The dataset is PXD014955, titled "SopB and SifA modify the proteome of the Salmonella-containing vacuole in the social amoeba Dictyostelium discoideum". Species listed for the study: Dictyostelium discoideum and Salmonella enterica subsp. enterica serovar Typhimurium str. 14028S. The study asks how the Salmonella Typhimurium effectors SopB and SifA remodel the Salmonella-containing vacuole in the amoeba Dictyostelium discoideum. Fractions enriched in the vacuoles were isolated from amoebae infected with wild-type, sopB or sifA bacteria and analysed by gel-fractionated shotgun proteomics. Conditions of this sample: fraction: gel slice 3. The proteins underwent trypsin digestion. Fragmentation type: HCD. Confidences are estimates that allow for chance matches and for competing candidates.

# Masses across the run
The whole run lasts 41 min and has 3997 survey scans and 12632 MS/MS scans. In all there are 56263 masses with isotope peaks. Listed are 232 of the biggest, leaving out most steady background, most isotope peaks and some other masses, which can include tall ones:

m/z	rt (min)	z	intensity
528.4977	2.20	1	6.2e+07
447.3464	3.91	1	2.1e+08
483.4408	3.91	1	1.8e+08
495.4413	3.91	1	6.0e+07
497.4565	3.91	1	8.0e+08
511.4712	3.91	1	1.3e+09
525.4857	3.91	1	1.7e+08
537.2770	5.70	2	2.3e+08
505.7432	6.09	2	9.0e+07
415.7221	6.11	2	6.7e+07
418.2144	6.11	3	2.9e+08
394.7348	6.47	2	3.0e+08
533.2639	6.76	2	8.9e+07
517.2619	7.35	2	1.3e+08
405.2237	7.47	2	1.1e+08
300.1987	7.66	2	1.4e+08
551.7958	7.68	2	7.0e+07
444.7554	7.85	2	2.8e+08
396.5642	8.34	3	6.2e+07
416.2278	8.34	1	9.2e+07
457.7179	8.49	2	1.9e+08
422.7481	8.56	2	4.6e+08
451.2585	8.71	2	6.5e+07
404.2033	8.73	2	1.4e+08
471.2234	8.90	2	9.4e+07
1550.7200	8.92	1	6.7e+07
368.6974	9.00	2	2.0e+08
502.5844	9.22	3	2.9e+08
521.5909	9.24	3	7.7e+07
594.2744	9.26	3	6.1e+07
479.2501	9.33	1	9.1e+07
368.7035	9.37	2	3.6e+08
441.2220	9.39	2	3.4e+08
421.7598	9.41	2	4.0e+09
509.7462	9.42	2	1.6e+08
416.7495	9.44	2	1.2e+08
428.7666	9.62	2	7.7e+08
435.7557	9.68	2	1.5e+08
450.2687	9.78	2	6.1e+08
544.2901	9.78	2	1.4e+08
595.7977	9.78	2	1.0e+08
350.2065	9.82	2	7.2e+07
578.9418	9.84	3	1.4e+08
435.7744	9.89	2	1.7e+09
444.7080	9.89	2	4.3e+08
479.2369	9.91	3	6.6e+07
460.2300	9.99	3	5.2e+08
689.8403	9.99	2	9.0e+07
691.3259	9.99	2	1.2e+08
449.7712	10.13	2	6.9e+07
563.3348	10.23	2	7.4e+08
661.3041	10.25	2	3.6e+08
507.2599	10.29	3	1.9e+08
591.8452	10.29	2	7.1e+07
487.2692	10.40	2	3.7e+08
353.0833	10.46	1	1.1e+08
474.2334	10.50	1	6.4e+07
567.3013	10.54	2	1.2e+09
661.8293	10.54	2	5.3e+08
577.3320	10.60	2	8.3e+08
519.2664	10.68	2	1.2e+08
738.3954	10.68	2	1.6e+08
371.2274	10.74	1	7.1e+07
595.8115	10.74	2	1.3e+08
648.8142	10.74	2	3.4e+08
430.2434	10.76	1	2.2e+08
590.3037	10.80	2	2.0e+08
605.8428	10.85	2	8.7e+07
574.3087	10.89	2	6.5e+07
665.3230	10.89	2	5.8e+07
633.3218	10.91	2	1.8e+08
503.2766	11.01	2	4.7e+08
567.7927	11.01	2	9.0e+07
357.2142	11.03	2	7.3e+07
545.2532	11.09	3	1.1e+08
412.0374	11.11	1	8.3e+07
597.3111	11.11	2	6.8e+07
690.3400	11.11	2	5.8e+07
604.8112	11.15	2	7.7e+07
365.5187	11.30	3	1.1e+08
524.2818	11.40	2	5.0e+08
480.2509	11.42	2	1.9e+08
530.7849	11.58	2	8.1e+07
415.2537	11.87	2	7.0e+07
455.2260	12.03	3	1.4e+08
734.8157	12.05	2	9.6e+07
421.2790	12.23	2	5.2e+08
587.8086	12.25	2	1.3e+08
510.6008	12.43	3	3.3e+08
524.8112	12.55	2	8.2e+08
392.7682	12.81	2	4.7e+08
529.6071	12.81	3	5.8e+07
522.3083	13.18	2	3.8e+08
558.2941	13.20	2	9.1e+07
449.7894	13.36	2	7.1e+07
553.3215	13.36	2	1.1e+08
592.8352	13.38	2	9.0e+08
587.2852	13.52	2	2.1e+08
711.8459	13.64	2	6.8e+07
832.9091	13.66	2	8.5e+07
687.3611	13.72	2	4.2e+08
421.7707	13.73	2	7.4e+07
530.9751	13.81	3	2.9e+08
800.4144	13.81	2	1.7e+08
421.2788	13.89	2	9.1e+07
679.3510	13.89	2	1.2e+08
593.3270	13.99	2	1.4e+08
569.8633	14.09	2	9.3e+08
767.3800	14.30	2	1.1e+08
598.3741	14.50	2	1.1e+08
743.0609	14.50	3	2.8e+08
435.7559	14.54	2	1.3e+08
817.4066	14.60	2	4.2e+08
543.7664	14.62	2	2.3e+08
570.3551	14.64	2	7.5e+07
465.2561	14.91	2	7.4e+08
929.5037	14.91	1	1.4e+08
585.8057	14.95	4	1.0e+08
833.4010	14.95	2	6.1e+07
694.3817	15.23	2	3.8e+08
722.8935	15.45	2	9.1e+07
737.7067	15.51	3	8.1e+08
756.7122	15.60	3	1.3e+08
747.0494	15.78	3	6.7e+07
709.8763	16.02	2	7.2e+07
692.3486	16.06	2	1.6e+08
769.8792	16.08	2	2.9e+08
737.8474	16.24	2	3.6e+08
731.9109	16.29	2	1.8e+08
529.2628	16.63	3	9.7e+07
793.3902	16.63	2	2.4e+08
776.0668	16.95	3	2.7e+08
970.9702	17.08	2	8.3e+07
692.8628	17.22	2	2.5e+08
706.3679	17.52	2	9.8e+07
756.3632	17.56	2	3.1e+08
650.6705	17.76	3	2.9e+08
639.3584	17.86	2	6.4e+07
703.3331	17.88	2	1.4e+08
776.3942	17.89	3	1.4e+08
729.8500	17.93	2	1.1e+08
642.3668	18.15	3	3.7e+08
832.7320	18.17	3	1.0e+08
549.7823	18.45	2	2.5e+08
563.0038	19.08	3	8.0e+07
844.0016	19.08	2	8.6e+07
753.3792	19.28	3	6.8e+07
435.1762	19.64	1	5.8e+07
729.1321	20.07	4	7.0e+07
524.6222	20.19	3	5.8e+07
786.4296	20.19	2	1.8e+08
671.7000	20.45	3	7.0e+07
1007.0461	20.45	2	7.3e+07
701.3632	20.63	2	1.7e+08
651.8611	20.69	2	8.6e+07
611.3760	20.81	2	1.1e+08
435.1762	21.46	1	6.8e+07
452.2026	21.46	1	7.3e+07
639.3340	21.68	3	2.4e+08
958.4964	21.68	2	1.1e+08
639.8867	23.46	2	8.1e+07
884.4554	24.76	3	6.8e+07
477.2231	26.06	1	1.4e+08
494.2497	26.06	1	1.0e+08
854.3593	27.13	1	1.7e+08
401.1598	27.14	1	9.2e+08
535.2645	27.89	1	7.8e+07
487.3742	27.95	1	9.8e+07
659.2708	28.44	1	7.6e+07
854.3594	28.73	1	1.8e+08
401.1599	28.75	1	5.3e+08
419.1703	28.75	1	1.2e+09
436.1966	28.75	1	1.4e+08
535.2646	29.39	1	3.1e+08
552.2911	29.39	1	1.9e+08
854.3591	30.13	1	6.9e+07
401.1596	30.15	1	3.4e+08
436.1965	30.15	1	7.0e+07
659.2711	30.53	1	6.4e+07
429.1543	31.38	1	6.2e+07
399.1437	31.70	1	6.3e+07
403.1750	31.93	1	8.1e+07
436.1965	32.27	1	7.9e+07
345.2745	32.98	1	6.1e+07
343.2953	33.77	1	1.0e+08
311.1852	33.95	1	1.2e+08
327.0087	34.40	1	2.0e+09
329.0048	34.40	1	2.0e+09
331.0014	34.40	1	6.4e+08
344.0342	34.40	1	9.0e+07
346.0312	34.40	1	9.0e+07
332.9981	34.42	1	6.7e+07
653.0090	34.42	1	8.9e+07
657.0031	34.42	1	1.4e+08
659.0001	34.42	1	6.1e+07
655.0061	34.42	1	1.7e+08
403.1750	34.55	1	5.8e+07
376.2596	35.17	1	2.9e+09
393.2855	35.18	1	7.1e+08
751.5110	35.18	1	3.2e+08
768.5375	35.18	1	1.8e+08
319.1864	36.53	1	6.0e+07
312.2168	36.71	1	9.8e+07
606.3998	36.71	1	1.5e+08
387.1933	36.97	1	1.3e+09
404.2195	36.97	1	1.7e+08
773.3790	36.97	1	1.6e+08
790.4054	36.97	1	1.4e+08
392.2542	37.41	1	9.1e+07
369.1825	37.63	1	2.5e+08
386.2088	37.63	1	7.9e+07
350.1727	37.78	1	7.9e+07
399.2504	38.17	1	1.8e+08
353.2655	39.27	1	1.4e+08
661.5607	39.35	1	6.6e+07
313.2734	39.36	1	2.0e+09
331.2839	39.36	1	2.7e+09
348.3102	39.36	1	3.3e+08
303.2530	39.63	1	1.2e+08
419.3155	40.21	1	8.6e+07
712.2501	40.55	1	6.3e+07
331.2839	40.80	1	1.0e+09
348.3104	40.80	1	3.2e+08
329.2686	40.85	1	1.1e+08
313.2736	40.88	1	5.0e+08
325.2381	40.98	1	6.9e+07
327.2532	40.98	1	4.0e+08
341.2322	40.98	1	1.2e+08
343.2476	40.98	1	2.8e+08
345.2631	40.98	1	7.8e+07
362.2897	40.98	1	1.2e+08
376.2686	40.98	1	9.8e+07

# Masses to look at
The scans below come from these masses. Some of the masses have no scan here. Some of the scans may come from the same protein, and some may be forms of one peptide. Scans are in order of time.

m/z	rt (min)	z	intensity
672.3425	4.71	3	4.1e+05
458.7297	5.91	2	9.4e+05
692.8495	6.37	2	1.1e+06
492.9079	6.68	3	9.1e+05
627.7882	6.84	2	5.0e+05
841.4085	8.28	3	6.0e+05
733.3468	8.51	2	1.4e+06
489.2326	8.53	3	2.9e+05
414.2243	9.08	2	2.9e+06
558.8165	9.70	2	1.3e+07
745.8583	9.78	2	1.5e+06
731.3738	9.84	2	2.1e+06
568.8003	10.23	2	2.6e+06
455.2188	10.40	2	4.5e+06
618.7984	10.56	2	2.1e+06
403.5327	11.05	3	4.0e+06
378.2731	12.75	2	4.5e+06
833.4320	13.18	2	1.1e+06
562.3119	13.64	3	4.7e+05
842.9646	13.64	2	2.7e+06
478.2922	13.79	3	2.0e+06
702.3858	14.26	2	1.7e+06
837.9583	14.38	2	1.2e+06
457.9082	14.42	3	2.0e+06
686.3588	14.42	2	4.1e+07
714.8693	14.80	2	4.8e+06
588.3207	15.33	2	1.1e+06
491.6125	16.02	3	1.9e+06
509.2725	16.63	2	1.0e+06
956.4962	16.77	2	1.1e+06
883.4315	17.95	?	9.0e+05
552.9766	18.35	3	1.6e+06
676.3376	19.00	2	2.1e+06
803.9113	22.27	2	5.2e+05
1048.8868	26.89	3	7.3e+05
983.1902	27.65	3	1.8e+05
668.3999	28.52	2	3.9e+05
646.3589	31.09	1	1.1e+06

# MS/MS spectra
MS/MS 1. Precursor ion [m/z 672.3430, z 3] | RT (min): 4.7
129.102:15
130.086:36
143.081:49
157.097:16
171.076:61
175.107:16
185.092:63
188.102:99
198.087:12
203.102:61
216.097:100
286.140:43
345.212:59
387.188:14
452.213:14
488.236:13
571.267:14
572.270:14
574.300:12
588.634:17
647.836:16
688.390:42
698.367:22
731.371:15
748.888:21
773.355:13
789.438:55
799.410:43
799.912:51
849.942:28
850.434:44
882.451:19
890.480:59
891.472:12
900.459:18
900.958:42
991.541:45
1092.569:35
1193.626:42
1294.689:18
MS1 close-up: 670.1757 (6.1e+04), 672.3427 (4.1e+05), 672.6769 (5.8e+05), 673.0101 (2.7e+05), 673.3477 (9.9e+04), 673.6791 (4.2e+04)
Ion assignments:
mz,ion
345.212,y(3)+
688.390,y(6)+
789.438,y(7)+
890.480,y(8)+
991.541,y(9)+
1092.569,y(10)+
1193.626,y(11)+
1294.689,y(12)+
647.836,y(12)++
698.367,y(13)++
748.888,y(14)++
799.410,y(15)++
849.942,y(16)++
900.459,y(17)++
216.097,b(2)+
129.102,y(1)-H2O+
130.086,y(1)-NH3+
891.472,y(17)-H2O++
198.087,b(2)-H2O+
188.102,a(2)+
175.107,int(TT-CO)
185.092,int(TT-H2O)
203.102,int(TT)
799.912,y(15)++ isotope
Best candidate: NTTTTTTTTTTTTTNKPTK
Confidence: 0.99

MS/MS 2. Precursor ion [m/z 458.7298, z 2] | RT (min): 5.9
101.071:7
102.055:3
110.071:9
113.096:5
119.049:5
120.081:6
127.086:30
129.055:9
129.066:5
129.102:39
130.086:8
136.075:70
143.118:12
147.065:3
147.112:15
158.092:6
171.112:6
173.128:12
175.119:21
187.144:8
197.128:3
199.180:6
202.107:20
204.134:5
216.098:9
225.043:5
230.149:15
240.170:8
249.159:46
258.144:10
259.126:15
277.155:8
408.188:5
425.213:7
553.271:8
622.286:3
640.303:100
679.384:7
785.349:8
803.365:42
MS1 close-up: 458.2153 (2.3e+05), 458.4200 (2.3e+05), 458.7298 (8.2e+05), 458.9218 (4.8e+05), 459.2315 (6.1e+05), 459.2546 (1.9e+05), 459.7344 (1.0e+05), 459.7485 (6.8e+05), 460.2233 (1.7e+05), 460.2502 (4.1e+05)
Ion assignments:
mz,ion
175.119,y(1)+
425.213,y(3)+
553.271,y(4)+
640.303,y(5)+
803.365,y(6)+
277.155,b(2)+
158.092,y(1)-NH3+
408.188,y(3)-NH3+
622.286,y(5)-H2O+
785.349,y(6)-H2O+
249.159,a(2)+
216.098,int(SQ)
101.071,imm Q
136.075,imm Y
Best candidate: IYSQYSR
Confidence: 0.99

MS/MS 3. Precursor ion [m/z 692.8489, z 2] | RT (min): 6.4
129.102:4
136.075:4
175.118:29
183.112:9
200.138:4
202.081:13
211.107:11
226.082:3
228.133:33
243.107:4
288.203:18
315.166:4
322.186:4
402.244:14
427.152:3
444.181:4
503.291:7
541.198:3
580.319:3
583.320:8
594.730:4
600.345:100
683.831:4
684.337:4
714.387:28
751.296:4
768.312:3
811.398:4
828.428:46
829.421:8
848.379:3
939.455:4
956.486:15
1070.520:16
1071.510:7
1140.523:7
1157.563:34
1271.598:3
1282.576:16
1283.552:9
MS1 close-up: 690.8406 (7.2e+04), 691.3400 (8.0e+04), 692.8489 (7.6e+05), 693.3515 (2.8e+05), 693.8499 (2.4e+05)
Ion assignments:
mz,ion
175.118,y(1)+
288.203,y(2)+
402.244,y(3)+
503.291,y(4)+
600.345,y(5)+
714.387,y(6)+
828.428,y(7)+
956.486,y(8)+
1070.520,y(9)+
1157.563,y(10)+
1271.598,y(11)+
228.133,b(2)+
315.166,b(3)+
583.320,y(5)-NH3+
811.398,y(7)-NH3+
939.455,y(8)-NH3+
211.107,b(2)-NH3+
200.138,a(2)+
684.337,parent-NH3++
202.081,int(NS)
243.107,int(NQ)
444.181,int(NSNQ)
Best candidate: INSNQNNPTNLR
Confidence: 0.99

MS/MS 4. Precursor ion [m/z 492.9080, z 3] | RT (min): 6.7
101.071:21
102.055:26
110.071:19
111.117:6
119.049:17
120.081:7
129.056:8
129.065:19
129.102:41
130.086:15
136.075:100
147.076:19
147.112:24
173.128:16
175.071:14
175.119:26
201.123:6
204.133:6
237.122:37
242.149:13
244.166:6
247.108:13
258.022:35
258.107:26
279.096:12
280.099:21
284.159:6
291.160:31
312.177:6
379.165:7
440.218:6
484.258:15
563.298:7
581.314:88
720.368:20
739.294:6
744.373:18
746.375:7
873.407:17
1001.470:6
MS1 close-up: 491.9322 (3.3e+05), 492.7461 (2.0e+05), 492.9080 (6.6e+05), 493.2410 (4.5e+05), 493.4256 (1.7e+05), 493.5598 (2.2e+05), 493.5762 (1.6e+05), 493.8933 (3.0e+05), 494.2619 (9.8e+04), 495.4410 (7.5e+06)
Ion assignments:
mz,ion
175.119,y(1)+
312.177,y(2)+
484.258,y(4)+
581.314,y(5)+
291.160,y(5)++
744.373,y(6)+
873.407,y(7)+
1001.470,y(8)+
175.071,b(2)+
563.298,y(5)-H2O+
258.107,b(3)-H2O+
147.076,a(2)+
173.128,int(SL-CO)
201.123,int(SL)
242.149,int(LQ)
101.071,imm Q
102.055,imm E
110.071,imm H
136.075,imm Y
Best candidate: SSTSLQEYPTAHR
Confidence: 0.99

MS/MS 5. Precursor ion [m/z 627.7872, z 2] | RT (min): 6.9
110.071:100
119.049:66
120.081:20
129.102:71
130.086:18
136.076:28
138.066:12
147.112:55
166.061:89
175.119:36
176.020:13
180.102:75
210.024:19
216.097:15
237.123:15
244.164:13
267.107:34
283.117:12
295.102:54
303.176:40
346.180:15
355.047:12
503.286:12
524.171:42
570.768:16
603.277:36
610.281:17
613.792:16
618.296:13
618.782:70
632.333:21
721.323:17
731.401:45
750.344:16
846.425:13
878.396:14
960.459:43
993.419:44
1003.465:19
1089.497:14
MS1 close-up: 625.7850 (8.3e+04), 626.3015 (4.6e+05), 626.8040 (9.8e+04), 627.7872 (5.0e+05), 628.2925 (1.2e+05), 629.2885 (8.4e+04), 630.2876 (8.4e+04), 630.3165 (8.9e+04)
Ion assignments:
mz,ion
175.119,y(1)+
303.176,y(2)+
632.333,y(5)+
731.401,y(6)+
846.425,y(7)+
960.459,y(8)+
166.061,b(1)+
295.102,b(2)+
524.171,b(4)+
138.066,a(1)+
267.107,a(2)+
618.782,parent-H2O++
110.071,imm H
Best candidate: [Formyl]-HENDVSIEQR
Confidence: 0.85
Runners-up: something else (prob. 0.15)

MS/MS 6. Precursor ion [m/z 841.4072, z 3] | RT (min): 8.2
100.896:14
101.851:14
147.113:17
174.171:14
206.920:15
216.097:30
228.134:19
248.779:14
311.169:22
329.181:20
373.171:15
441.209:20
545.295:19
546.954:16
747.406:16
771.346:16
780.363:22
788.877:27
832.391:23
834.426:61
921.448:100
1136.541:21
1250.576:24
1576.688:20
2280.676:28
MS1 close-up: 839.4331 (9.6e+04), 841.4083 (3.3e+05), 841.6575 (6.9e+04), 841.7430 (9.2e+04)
Ion assignments:
mz,ion
147.113,y(1)+
545.295,y(5)+
747.406,y(7)+
834.426,y(8)+
921.448,y(9)+
1136.541,y(11)+
1250.576,y(12)+
788.877,y(15)++
832.391,y(16)++
228.134,b(2)+
329.181,b(3)+
780.363,y(15)-NH3++
311.169,b(3)-H2O+
216.097,int(NT)
373.171,int(SSPT)
441.209,int(PTQN)
Best candidate: INTSQINSSPTQNSQSSTTAQAQK selected as M+1
Confidence: 0.75
Runners-up: INTSQIN[Deamidated]SSPTQNSQSSTTAQAQK (prob. 0.10); something else (prob. 0.15)

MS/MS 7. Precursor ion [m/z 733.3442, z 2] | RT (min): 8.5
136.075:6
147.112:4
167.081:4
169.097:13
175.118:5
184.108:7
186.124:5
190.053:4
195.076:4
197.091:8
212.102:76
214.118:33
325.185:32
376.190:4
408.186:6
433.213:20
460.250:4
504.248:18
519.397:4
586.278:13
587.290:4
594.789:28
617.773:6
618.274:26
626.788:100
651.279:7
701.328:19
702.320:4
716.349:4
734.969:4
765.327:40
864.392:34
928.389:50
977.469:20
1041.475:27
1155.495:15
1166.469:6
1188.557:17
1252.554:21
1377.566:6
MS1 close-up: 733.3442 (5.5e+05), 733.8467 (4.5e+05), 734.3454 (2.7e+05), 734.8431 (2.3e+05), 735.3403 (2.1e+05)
Ion assignments:
mz,ion
175.118,y(1)+
376.190,y(3)+
433.213,y(4)+
504.248,y(5)+
651.279,y(6)+
765.327,y(7)+
928.389,y(8)+
1041.475,y(9)+
1252.554,y(11)+
626.788,y(11)++
214.118,b(2)+
587.290,y(6)-CH4SO+
701.328,y(7)-CH4SO+
864.392,y(8)-CH4SO+
977.469,y(9)-CH4SO+
594.789,y(11)-CH4SO++
617.773,y(11)-H2O++
618.274,y(11)-NH3++
197.091,b(2)-NH3+
408.186,b(4)-NH3+
186.124,a(2)+
184.108,int(NP-CO)
212.102,int(NP)
325.185,int(PNL)
136.075,imm Y
Best candidate: VNPNLYNM[Oxidation]AGSNR
Confidence: 0.99

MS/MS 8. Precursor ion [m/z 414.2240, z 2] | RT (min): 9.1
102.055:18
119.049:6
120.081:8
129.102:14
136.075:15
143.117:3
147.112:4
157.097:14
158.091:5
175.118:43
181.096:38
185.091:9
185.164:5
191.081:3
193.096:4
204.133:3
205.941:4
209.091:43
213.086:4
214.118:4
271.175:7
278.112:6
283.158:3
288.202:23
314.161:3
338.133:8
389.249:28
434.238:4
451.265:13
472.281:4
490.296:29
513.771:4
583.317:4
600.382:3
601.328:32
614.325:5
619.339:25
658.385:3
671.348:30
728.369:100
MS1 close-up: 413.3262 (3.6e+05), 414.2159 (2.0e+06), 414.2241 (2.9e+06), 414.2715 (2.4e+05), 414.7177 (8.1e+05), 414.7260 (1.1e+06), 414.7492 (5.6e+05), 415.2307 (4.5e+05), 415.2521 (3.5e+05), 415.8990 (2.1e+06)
Ion assignments:
mz,ion
175.118,y(1)+
288.202,y(2)+
451.265,y(3)+
614.325,y(4)+
671.348,y(5)+
728.369,y(6)+
157.097,b(2)+
214.118,b(3)+
158.091,y(1)-NH3+
271.175,y(2)-NH3+
434.238,y(3)-NH3+
129.102,a(2)+
278.112,int(GGY)
136.075,imm Y
Best candidate: VGGYYLR
Confidence: 0.99

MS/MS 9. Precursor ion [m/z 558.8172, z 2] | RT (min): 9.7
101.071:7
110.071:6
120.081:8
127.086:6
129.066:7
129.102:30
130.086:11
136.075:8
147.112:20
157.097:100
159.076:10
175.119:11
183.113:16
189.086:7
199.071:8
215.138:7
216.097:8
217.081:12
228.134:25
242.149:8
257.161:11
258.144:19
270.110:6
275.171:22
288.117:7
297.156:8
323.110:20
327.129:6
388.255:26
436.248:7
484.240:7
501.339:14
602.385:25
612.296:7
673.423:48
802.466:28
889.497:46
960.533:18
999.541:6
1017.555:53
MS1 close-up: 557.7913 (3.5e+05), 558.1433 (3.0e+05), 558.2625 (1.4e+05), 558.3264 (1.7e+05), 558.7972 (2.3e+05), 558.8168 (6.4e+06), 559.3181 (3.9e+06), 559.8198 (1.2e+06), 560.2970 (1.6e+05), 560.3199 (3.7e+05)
Ion assignments:
mz,ion
147.112,y(1)+
275.171,y(2)+
388.255,y(3)+
501.339,y(4)+
602.385,y(5)+
673.423,y(6)+
802.466,y(7)+
889.497,y(8)+
960.533,y(9)+
1017.555,y(10)+
157.097,b(2)+
228.134,b(3)+
130.086,y(1)-NH3+
257.161,y(2)-H2O+
258.144,y(2)-NH3+
436.248,y(8)-H2O++
999.541,y(10)-H2O+
297.156,b(4)-H2O+
129.102,a(2)+
129.066,int(GA)
159.076,int(AS)
189.086,int(SE-CO)
199.071,int(SE-H2O)
215.138,int(TL)
216.097,int(GAS)
217.081,int(SE)
242.149,int(LQ)
270.110,int(ASE-H2O)
288.117,int(ASE)
101.071,imm Q
Best candidate: VGASEATLLQK
Confidence: 0.99

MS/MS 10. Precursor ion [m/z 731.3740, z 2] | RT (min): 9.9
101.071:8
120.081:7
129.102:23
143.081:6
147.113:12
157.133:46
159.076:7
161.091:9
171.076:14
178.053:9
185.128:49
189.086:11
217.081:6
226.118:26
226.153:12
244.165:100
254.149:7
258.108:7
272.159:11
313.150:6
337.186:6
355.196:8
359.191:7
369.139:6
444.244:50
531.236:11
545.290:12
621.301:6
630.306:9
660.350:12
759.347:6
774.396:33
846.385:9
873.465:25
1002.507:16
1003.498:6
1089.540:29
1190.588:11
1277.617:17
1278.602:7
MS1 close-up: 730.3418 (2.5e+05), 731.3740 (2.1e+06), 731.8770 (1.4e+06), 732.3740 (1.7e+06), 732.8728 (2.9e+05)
Ion assignments:
mz,ion
147.113,y(1)+
244.165,y(2)+
359.191,y(3)+
660.350,y(6)+
774.396,y(7)+
873.465,y(8)+
1002.507,y(9)+
1089.540,y(10)+
1190.588,y(11)+
1277.617,y(12)+
185.128,b(2)+
272.159,b(3)+
129.102,y(1)-H2O+
226.153,y(2)-H2O+
630.306,y(12)-H2O++
254.149,b(3)-H2O+
355.196,b(4)-H2O+
157.133,a(2)+
159.076,int(AS)
161.091,int(ST-CO)
171.076,int(ST-H2O)
189.086,int(ST)
217.081,int(SE)
Best candidate: LASTSEVNSTLDPK
Confidence: 0.99

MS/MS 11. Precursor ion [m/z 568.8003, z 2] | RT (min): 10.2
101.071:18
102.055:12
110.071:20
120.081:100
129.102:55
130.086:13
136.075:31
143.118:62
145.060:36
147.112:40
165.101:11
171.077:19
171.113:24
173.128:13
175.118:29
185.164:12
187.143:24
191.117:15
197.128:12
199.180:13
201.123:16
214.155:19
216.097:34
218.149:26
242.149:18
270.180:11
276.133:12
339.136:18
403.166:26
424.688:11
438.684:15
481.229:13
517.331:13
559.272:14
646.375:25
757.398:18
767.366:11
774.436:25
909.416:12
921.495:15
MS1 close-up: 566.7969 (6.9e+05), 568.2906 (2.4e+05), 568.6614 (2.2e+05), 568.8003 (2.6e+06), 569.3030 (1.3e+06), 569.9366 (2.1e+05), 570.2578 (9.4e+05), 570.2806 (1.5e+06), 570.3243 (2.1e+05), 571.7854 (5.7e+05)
Ion assignments:
mz,ion
147.112,y(1)+
218.149,y(2)+
517.331,y(5)+
646.375,y(6)+
774.436,y(7)+
921.495,y(8)+
145.060,b(2)+
216.097,b(3)+
129.102,y(1)-H2O+
130.086,y(1)-NH3+
201.123,y(2)-NH3+
276.133,int(GAF)
101.071,imm Q
102.055,imm E
120.081,imm F
Best candidate: SGAFQESLVAK
Confidence: 0.98

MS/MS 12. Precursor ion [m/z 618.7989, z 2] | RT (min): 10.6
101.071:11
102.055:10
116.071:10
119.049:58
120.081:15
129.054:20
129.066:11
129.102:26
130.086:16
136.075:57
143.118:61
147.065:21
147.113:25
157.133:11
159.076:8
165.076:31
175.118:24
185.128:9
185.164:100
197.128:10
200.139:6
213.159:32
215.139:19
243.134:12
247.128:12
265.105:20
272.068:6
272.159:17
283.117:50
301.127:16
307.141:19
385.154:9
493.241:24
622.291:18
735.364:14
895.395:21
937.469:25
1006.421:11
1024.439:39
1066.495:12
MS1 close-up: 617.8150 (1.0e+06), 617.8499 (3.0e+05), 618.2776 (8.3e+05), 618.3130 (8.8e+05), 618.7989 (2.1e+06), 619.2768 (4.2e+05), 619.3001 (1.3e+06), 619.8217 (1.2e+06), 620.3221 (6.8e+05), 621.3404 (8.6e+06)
Ion assignments:
mz,ion
147.113,y(1)+
307.141,y(2)+
493.241,y(4)+
622.291,y(5)+
735.364,y(6)+
895.395,y(7)+
1024.439,y(8)+
213.159,b(2)+
129.102,y(1)-H2O+
130.086,y(1)-NH3+
1006.421,y(8)-H2O+
185.164,a(2)+
102.055,imm E
Best candidate: VIEC[Carbamidomethyl]LESVC[Carbamidomethyl]K
Confidence: 0.99

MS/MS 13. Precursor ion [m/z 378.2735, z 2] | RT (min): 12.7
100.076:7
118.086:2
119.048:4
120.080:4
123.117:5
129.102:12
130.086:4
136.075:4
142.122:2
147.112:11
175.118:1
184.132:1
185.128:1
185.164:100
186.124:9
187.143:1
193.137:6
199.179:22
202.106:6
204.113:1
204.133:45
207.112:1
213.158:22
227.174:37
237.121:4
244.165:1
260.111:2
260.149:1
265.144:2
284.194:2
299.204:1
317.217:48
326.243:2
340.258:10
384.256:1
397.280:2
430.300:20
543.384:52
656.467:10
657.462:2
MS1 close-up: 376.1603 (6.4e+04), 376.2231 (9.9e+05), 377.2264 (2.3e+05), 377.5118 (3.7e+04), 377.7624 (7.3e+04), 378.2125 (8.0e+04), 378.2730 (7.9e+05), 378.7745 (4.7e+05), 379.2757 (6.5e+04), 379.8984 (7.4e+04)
Ion assignments:
mz,ion
147.112,y(1)+
204.133,y(2)+
317.217,y(3)+
430.300,y(4)+
543.384,y(5)+
656.467,y(6)+
213.158,b(2)+
326.243,b(3)+
129.102,y(1)-H2O+
130.086,y(1)-NH3+
186.124,y(2)-H2O+
299.204,y(3)-H2O+
185.164,a(2)+
199.179,int(IL-CO)
227.174,int(IL)
284.194,int(LIG)
340.258,int(ILL)
397.280,int(LLIG)
Best candidate: VILLIGK
Confidence: 0.99

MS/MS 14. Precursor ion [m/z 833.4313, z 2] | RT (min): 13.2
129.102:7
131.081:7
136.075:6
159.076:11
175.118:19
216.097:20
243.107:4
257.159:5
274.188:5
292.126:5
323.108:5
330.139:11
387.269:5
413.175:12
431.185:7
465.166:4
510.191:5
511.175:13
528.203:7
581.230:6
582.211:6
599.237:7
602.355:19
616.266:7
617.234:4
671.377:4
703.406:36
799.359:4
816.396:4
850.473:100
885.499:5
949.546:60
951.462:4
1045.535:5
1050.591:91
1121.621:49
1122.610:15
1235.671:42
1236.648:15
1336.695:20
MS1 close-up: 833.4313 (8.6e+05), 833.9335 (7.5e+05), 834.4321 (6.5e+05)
Ion assignments:
mz,ion
175.118,y(1)+
274.188,y(2)+
387.269,y(3)+
602.355,y(5)+
703.406,y(6)+
850.473,y(7)+
949.546,y(8)+
1050.591,y(9)+
1121.621,y(10)+
1235.671,y(11)+
159.076,b(2)+
216.097,b(3)+
330.139,b(4)+
431.185,b(5)+
616.266,b(7)+
257.159,y(2)-NH3+
413.175,b(5)-H2O+
528.203,b(6)-NH3+
599.237,b(7)-NH3+
799.359,b(9)-NH3+
131.081,a(2)+
243.107,int(AGN)
Best candidate: SAGNTNATVFTSQIVR
Confidence: 0.99

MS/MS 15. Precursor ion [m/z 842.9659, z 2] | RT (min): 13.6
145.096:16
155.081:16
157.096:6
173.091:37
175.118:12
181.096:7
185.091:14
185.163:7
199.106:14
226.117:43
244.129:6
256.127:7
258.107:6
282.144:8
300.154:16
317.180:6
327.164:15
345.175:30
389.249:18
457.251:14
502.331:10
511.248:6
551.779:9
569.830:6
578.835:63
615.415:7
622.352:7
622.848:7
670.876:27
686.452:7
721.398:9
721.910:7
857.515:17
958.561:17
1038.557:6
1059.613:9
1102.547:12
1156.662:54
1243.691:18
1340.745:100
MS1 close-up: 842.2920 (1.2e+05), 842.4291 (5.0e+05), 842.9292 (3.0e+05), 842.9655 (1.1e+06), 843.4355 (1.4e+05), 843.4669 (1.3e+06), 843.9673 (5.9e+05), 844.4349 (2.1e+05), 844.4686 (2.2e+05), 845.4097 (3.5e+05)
Ion assignments:
mz,ion
175.118,y(1)+
389.249,y(3)+
502.331,y(4)+
615.415,y(5)+
686.452,y(6)+
857.515,y(8)+
958.561,y(9)+
1059.613,y(10)+
1156.662,y(11)+
578.835,y(11)++
1243.691,y(12)+
622.352,y(12)++
1340.745,y(13)+
670.876,y(13)++
721.398,y(14)++
173.091,b(2)+
244.129,b(3)+
345.175,b(4)+
569.830,y(11)-H2O++
155.081,b(2)-H2O+
226.117,b(3)-H2O+
327.164,b(4)-H2O+
511.248,b(6)-H2O+
145.096,a(2)+
317.180,a(4)+
157.096,int(PS-CO)
181.096,int(TP-H2O)
185.091,int(PS)
199.106,int(TP)
282.144,int(PSP)
300.154,int(PTT)
622.848,y(12)++ isotope
Best candidate: ATATPSPTTGNALITIR
Confidence: 0.99

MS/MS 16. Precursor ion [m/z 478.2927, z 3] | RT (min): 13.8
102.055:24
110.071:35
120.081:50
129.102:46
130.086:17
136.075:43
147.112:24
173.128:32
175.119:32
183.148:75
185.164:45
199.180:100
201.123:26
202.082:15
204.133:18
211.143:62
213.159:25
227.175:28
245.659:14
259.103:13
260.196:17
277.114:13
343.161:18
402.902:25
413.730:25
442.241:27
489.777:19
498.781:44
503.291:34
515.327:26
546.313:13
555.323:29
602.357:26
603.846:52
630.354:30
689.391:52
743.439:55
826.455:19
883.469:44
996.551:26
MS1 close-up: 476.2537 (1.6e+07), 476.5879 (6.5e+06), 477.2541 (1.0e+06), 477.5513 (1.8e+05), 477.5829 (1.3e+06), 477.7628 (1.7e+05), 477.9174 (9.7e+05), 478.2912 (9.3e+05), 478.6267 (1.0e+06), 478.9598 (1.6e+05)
Ion assignments:
mz,ion
175.119,y(1)+
503.291,y(4)+
602.357,y(5)+
689.391,y(6)+
826.455,y(7)+
413.730,y(7)++
883.469,y(8)+
442.241,y(8)++
996.551,y(9)+
498.781,y(9)++
555.323,y(10)++
603.846,y(11)++
402.902,y(11)+++
227.175,b(2)+
489.777,y(9)-H2O++
546.313,y(10)-H2O++
199.180,a(2)+
183.148,int(LP-CO)
211.143,int(LP)
110.071,imm H
Best candidate: ILPLLGHSVSQIR
Confidence: 0.99

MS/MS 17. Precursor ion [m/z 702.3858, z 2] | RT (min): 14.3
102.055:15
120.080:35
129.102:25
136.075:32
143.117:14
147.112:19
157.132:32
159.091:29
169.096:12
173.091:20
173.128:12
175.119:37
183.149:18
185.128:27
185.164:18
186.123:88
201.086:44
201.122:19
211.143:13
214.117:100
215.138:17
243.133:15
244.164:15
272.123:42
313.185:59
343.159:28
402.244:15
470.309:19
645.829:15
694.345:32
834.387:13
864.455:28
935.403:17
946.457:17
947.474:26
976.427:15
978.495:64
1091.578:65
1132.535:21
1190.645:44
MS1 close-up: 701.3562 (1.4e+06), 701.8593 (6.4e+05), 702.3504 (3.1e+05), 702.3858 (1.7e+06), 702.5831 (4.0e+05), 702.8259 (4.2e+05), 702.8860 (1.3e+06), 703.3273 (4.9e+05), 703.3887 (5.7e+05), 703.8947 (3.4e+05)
Ion assignments:
mz,ion
175.119,y(1)+
402.244,y(4)+
694.345,y(6)+
864.455,y(8)+
978.495,y(9)+
1091.578,y(10)+
1190.645,y(11)+
214.117,b(2)+
313.185,b(3)+
186.123,a(2)+
173.091,int(EA-CO)
201.086,int(EA)
102.055,imm E
136.075,imm Y
Best candidate: NVVINGIYEAGVR
Confidence: 0.99

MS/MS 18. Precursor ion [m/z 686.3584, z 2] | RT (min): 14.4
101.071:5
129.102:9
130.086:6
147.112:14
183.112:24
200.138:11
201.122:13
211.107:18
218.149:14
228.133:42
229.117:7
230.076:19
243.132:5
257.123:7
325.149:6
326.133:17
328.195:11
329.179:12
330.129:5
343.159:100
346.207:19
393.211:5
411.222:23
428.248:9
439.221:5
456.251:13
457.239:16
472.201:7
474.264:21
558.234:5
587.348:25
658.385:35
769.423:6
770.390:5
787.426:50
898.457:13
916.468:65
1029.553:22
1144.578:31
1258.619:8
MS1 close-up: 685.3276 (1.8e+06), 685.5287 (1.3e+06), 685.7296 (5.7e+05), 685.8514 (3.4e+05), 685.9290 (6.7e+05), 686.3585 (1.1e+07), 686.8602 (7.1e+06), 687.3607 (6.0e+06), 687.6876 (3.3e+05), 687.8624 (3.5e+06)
Ion assignments:
mz,ion
147.112,y(1)+
218.149,y(2)+
346.207,y(3)+
474.264,y(4)+
587.348,y(5)+
658.385,y(6)+
787.426,y(7)+
916.468,y(8)+
1029.553,y(9)+
1144.578,y(10)+
1258.619,y(11)+
228.133,b(2)+
343.159,b(3)+
129.102,y(1)-H2O+
130.086,y(1)-NH3+
201.122,y(2)-NH3+
328.195,y(3)-H2O+
329.179,y(3)-NH3+
456.251,y(4)-H2O+
457.239,y(4)-NH3+
769.423,y(7)-H2O+
211.107,b(2)-NH3+
325.149,b(3)-H2O+
326.133,b(3)-NH3+
439.221,b(4)-NH3+
200.138,a(2)+
229.117,int(DL)
230.076,int(ND)
243.132,int(LE)
257.123,int(QQ)
330.129,int(EEA)
472.201,int(NDLE)
101.071,imm Q
Best candidate: LNDLEEALQQAK
Confidence: 0.99

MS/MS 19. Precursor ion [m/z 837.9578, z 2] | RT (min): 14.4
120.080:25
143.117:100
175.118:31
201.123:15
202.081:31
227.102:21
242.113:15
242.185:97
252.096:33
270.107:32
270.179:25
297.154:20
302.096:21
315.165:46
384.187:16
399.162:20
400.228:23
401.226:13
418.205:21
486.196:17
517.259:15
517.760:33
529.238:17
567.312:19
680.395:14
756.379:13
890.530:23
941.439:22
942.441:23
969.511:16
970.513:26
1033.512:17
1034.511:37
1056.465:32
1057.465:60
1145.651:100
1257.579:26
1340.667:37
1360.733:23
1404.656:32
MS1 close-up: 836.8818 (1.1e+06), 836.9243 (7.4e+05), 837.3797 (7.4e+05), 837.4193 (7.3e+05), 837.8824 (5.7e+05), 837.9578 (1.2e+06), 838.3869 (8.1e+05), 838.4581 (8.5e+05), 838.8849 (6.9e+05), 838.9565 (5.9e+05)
Ion assignments:
mz,ion
567.312,y(5)+
680.395,y(6)+
890.530,y(8)+
1145.651,y(11)+
1360.733,y(13)+
202.081,b(2)+
315.165,b(3)+
297.154,b(3)-H2O+
384.187,b(4)-H2O+
Best candidate: NSLSQPASPIITGYVK
Confidence: 0.90

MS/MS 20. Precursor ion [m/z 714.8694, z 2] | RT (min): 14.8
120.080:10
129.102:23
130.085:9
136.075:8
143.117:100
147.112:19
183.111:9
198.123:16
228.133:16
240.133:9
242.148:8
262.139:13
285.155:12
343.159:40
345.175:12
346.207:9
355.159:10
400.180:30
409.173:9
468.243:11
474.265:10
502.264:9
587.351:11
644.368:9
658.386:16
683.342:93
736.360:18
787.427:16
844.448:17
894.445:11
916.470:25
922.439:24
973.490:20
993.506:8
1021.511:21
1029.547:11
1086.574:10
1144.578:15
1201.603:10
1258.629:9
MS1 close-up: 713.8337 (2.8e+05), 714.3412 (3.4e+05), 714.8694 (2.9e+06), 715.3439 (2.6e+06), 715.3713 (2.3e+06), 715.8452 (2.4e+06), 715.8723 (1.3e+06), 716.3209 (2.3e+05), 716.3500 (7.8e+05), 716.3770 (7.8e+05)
Relative to scan 18, this peptide measures about 57.02 Da heavier. Recurring here: scan 18's y(4)+, y(5)+, y(6)+, y(7)+, y(8)+, y(9)+, y(10)+ and y(11)+. Shifted by that mass: that scan's b(2)+ to 285.155, b(3)+ to 400.180.
Ion assignments:
mz,ion
147.112,y(1)+
346.207,y(3)+
474.265,y(4)+
587.351,y(5)+
658.386,y(6)+
787.427,y(7)+
916.470,y(8)+
1029.547,y(9)+
1144.578,y(10)+
1258.629,y(11)+
285.155,b(2)+
400.180,b(3)+
129.102,y(1)-H2O+
130.085,y(1)-NH3+
143.117,a(1)+
343.159,int(NDL)
Best candidate: [Carbamidomethyl]-LNDLEEALQQAK
Confidence: 0.50
Runners-up: LNDLEE[Carbamidomethyl]ALQQAK (prob. 0.15); LNDLE[Carbamidomethyl]EALQQAK (prob. 0.15); something else (prob. 0.20)

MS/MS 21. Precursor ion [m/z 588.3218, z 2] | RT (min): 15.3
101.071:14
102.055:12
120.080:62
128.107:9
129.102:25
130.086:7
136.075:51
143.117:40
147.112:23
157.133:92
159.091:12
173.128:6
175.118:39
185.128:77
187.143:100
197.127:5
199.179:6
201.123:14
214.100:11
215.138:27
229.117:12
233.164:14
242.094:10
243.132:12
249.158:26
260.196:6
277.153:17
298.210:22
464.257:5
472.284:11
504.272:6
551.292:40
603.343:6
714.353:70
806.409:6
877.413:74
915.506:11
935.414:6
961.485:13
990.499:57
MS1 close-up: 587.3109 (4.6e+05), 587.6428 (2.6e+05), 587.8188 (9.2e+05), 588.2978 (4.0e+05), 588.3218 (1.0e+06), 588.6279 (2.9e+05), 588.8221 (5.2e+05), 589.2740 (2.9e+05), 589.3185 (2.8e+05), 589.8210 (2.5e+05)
Ion assignments: none made
Best candidate: no reliable match

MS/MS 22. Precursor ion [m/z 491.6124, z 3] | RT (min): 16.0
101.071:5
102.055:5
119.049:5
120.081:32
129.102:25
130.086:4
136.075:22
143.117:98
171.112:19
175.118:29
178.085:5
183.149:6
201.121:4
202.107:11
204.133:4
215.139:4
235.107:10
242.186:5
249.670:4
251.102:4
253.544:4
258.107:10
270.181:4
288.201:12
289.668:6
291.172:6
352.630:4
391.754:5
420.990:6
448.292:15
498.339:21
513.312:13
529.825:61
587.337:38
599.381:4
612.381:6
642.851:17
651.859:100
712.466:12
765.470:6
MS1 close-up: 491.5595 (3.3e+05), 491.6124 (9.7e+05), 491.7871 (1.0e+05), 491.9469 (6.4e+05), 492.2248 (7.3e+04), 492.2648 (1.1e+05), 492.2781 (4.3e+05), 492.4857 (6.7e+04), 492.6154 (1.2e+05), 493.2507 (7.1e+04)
Ion assignments:
mz,ion
175.118,y(1)+
513.312,y(4)+
391.754,y(6)++
448.292,y(7)++
529.825,y(8)++
587.337,y(9)++
651.859,y(10)++
171.112,b(2)+
765.470,y(6)-NH3+
642.851,y(10)-H2O++
143.117,a(2)+
101.071,imm Q
102.055,imm E
136.075,imm Y
Best candidate: GLEDYLIRPIQR
Confidence: 0.99

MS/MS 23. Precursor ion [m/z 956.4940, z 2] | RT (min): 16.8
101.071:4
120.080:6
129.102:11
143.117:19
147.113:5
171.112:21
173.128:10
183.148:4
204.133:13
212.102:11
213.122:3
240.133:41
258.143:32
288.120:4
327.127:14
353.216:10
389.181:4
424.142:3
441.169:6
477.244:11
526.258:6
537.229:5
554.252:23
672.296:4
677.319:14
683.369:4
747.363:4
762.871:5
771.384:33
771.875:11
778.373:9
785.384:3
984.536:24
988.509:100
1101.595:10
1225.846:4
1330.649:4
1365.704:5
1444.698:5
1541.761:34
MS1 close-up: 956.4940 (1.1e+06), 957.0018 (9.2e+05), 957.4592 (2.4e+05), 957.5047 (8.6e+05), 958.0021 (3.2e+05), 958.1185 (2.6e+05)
Ion assignments:
mz,ion
147.113,y(1)+
204.133,y(2)+
477.244,y(4)+
677.319,y(6)+
778.373,y(7)+
988.509,y(9)+
1101.595,y(10)+
1330.649,y(12)+
1444.698,y(13)+
1541.761,y(14)+
771.384,y(14)++
171.112,b(2)+
258.143,b(3)+
129.102,y(1)-H2O+
762.871,y(14)-NH3++
240.133,b(3)-H2O+
353.216,b(4)-H2O+
143.117,a(2)+
212.102,int(PN)
327.127,int(PND)
441.169,int(PNDN)
554.252,int(PNDNL)
672.296,int(PLTAEC[Carbamidomethyl])
Best candidate: AVSLPNDNLPLTAEC[Carbamidomethyl]IGK
Confidence: 0.99

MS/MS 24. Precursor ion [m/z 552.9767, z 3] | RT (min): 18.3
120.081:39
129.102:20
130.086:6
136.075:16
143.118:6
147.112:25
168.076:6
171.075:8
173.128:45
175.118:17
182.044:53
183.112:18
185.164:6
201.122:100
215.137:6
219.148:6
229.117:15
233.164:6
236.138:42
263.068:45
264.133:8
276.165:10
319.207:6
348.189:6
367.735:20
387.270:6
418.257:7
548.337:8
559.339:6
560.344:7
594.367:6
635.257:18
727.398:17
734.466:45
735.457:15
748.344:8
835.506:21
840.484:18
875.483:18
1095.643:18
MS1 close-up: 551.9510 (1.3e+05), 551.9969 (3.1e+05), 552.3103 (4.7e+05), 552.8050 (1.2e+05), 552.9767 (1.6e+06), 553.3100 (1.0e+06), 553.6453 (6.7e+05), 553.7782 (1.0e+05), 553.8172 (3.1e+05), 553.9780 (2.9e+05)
Ion assignments:
mz,ion
175.118,y(1)+
387.270,y(3)+
319.207,y(5)++
734.466,y(6)+
367.735,y(6)++
835.506,y(7)+
418.257,y(7)++
1095.643,y(9)+
548.337,y(9)++
263.068,b(2)+
348.189,int(TVF)
120.081,imm F
Best candidate: DM[Oxidation]VTVFLTPHIVLR
Confidence: 0.99

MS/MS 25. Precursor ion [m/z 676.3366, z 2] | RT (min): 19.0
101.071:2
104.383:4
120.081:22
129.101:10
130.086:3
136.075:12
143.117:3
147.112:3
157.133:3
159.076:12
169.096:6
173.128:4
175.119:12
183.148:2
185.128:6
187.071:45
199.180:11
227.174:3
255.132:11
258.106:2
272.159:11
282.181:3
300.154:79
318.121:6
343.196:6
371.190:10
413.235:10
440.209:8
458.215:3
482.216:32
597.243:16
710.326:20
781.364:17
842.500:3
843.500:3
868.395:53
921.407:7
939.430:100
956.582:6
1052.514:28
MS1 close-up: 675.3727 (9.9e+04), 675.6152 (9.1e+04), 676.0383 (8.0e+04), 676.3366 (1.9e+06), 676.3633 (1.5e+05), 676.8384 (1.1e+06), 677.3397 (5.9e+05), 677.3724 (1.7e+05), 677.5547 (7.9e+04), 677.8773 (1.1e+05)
Ion assignments:
mz,ion
175.119,y(1)+
482.216,y(3)+
597.243,y(4)+
710.326,y(5)+
781.364,y(6)+
868.395,y(7)+
939.430,y(8)+
1052.514,y(9)+
187.071,b(2)+
300.154,b(3)+
413.235,b(4)+
318.121,y(2)-NH3+
159.076,a(2)+
272.159,a(3)+
157.133,int(AL-CO)
185.128,int(AL)
199.180,int(LI-CO)
227.174,int(LI)
343.196,int(IASA)
120.081,imm F
Best candidate: DALIASALDFC[Carbamidomethyl]R
Confidence: 0.99

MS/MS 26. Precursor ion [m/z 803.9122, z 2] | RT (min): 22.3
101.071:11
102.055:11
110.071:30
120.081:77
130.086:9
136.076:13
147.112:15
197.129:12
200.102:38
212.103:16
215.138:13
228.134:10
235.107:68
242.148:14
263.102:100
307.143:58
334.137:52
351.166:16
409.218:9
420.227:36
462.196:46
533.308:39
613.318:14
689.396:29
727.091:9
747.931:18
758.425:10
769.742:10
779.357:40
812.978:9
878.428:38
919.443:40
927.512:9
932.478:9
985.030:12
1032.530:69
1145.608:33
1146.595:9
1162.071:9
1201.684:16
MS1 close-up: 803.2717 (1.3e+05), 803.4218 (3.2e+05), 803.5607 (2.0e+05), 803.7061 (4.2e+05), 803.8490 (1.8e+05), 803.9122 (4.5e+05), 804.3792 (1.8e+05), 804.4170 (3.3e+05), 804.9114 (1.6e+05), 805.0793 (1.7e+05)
Ion assignments:
mz,ion
147.112,y(1)+
307.143,y(2)+
420.227,y(3)+
533.308,y(4)+
689.396,y(6)+
919.443,y(8)+
1032.530,y(9)+
1145.608,y(10)+
263.102,b(2)+
334.137,b(3)+
462.196,b(4)+
130.086,y(1)-NH3+
235.107,a(2)+
200.102,int(AQ)
242.148,int(QI)
101.071,imm Q
120.081,imm F
Best candidate: DFAQILDDGVLLC[Carbamidomethyl]K
Confidence: 0.99

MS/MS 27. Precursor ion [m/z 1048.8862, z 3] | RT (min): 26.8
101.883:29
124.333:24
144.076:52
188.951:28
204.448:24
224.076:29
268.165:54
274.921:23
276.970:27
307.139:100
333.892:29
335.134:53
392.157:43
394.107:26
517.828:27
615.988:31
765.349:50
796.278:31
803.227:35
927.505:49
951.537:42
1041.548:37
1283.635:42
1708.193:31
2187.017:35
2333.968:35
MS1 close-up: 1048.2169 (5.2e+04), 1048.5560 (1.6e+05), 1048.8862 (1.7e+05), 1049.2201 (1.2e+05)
Ion assignments: none made
Best candidate: no peptide assigned

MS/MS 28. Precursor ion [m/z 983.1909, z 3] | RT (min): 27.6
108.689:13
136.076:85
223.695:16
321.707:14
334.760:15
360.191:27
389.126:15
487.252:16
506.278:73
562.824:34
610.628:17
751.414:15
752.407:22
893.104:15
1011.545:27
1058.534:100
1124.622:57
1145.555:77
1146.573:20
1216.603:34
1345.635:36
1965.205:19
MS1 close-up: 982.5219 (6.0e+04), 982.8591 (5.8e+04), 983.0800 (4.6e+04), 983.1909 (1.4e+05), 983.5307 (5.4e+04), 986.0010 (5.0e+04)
Ion assignments:
mz,ion
1058.534,y(9)+
1145.555,y(10)+
1216.603,y(11)+
1345.635,y(12)+
1011.545,b(10)+
1124.622,b(11)+
136.076,imm Y
Best candidate: TPLISPAM[Oxidation]ALLYLTVEASPLNSEEITR selected as M+2
Confidence: 0.60
Runners-up: something else (prob. 0.40)

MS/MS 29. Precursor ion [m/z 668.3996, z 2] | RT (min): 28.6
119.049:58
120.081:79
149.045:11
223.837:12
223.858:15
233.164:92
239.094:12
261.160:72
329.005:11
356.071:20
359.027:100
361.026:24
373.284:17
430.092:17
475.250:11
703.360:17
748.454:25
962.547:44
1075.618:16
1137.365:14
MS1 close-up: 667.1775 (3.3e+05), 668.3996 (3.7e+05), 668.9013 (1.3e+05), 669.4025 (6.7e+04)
Ion assignments:
mz,ion
373.284,y(3)+
748.454,y(6)+
962.547,y(8)+
1075.618,y(9)+
261.160,b(2)+
233.164,a(2)+
475.250,int(LDVF)
120.081,imm F
Best candidate: FLLDVFDLLLK
Confidence: 0.85
Runners-up: something else (prob. 0.15)

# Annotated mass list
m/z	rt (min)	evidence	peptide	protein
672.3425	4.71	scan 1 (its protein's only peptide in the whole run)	NTTTTTTTTTTTTTNKPTK	GH84 domain-containing protein (Q55CV3) (rests on one peptide)
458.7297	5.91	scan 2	IYSQYSR	gxcA
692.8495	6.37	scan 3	INSNQNNPTNLR	dnajc13
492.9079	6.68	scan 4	SSTSLQEYPTAHR	dnajc13
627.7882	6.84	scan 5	[Formyl]-HENDVSIEQR	ssr3
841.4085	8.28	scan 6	INTSQINSSPTQNSQSSTTAQAQK selected as M+1 (uncertain)	dnajc13
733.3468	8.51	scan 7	VNPNLYNM[Oxidation]AGSNR	dnajc13
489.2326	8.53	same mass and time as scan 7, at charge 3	VNPNLYNM[Oxidation]AGSNR	dnajc13
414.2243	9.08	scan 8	VGGYYLR	dnajc13
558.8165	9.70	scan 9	VGASEATLLQK	rplp0
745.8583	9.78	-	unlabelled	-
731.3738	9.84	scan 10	LASTSEVNSTLDPK	dnajc13
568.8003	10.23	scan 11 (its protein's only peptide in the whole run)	SGAFQESLVAK	DDB_G0293184 (rests on one peptide)
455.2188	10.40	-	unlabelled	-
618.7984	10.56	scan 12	VIEC[Carbamidomethyl]LESVC[Carbamidomethyl]K	gxcA
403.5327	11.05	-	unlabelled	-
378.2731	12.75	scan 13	VILLIGK	dnajc13
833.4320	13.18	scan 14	SAGNTNATVFTSQIVR	dnajc13
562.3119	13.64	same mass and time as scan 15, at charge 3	ATATPSPTTGNALITIR	dnajc13
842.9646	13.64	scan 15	ATATPSPTTGNALITIR	dnajc13
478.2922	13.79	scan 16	ILPLLGHSVSQIR	dnajc13
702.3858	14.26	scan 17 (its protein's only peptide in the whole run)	NVVINGIYEAGVR	cytB (rests on one peptide)
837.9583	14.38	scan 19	NSLSQPASPIITGYVK	gxcA
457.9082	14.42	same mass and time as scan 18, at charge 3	LNDLEEALQQAK	KRT2 of Homo sapiens (or a close relative), a contaminant
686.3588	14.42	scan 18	LNDLEEALQQAK	KRT2 of Homo sapiens (or a close relative), a contaminant
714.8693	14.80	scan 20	[Carbamidomethyl]-LNDLEEALQQAK (uncertain)	KRT2 of Homo sapiens (or a close relative), a contaminant, if the peptide is right
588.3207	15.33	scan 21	unlabelled	-
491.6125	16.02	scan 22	GLEDYLIRPIQR	gxcA
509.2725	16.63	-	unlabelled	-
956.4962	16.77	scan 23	AVSLPNDNLPLTAEC[Carbamidomethyl]IGK	dnajc13
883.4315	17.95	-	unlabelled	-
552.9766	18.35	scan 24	DM[Oxidation]VTVFLTPHIVLR	dnajc13
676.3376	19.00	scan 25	DALIASALDFC[Carbamidomethyl]R	dnajc13
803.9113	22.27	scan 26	DFAQILDDGVLLC[Carbamidomethyl]K	gxcA
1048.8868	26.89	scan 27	unlabelled	-
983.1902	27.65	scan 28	TPLISPAM[Oxidation]ALLYLTVEASPLNSEEITR selected as M+2 (uncertain)	dnajc13, if the peptide is right
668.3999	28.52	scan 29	FLLDVFDLLLK	dnajc13
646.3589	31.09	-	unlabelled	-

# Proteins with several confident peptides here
- Scans 2, 12, 19, 22 and 26: 5 peptides of Uncharacterized protein (gxcA, Q54YZ6). These scans cover residues 31-44, 114-123, 617-632, 865-871 and 907-918 of its 1218 residues.
- Scans 3, 4, 6, 7, 8, 10, 13, 14, 15, 16, 23, 24, 25 and 29: 14 peptides of J domain-containing protein (dnajc13, Q54LZ3). These scans cover residues 258-270, 362-389, 700-711, 1582-1598, 1873-1896, 1933-1946, 2022-2028, 2097-2109, 2236-2242, 2350-2374, 2405-2417 and 2450-2467 of its 2592 residues. Scan 28 may belong here too.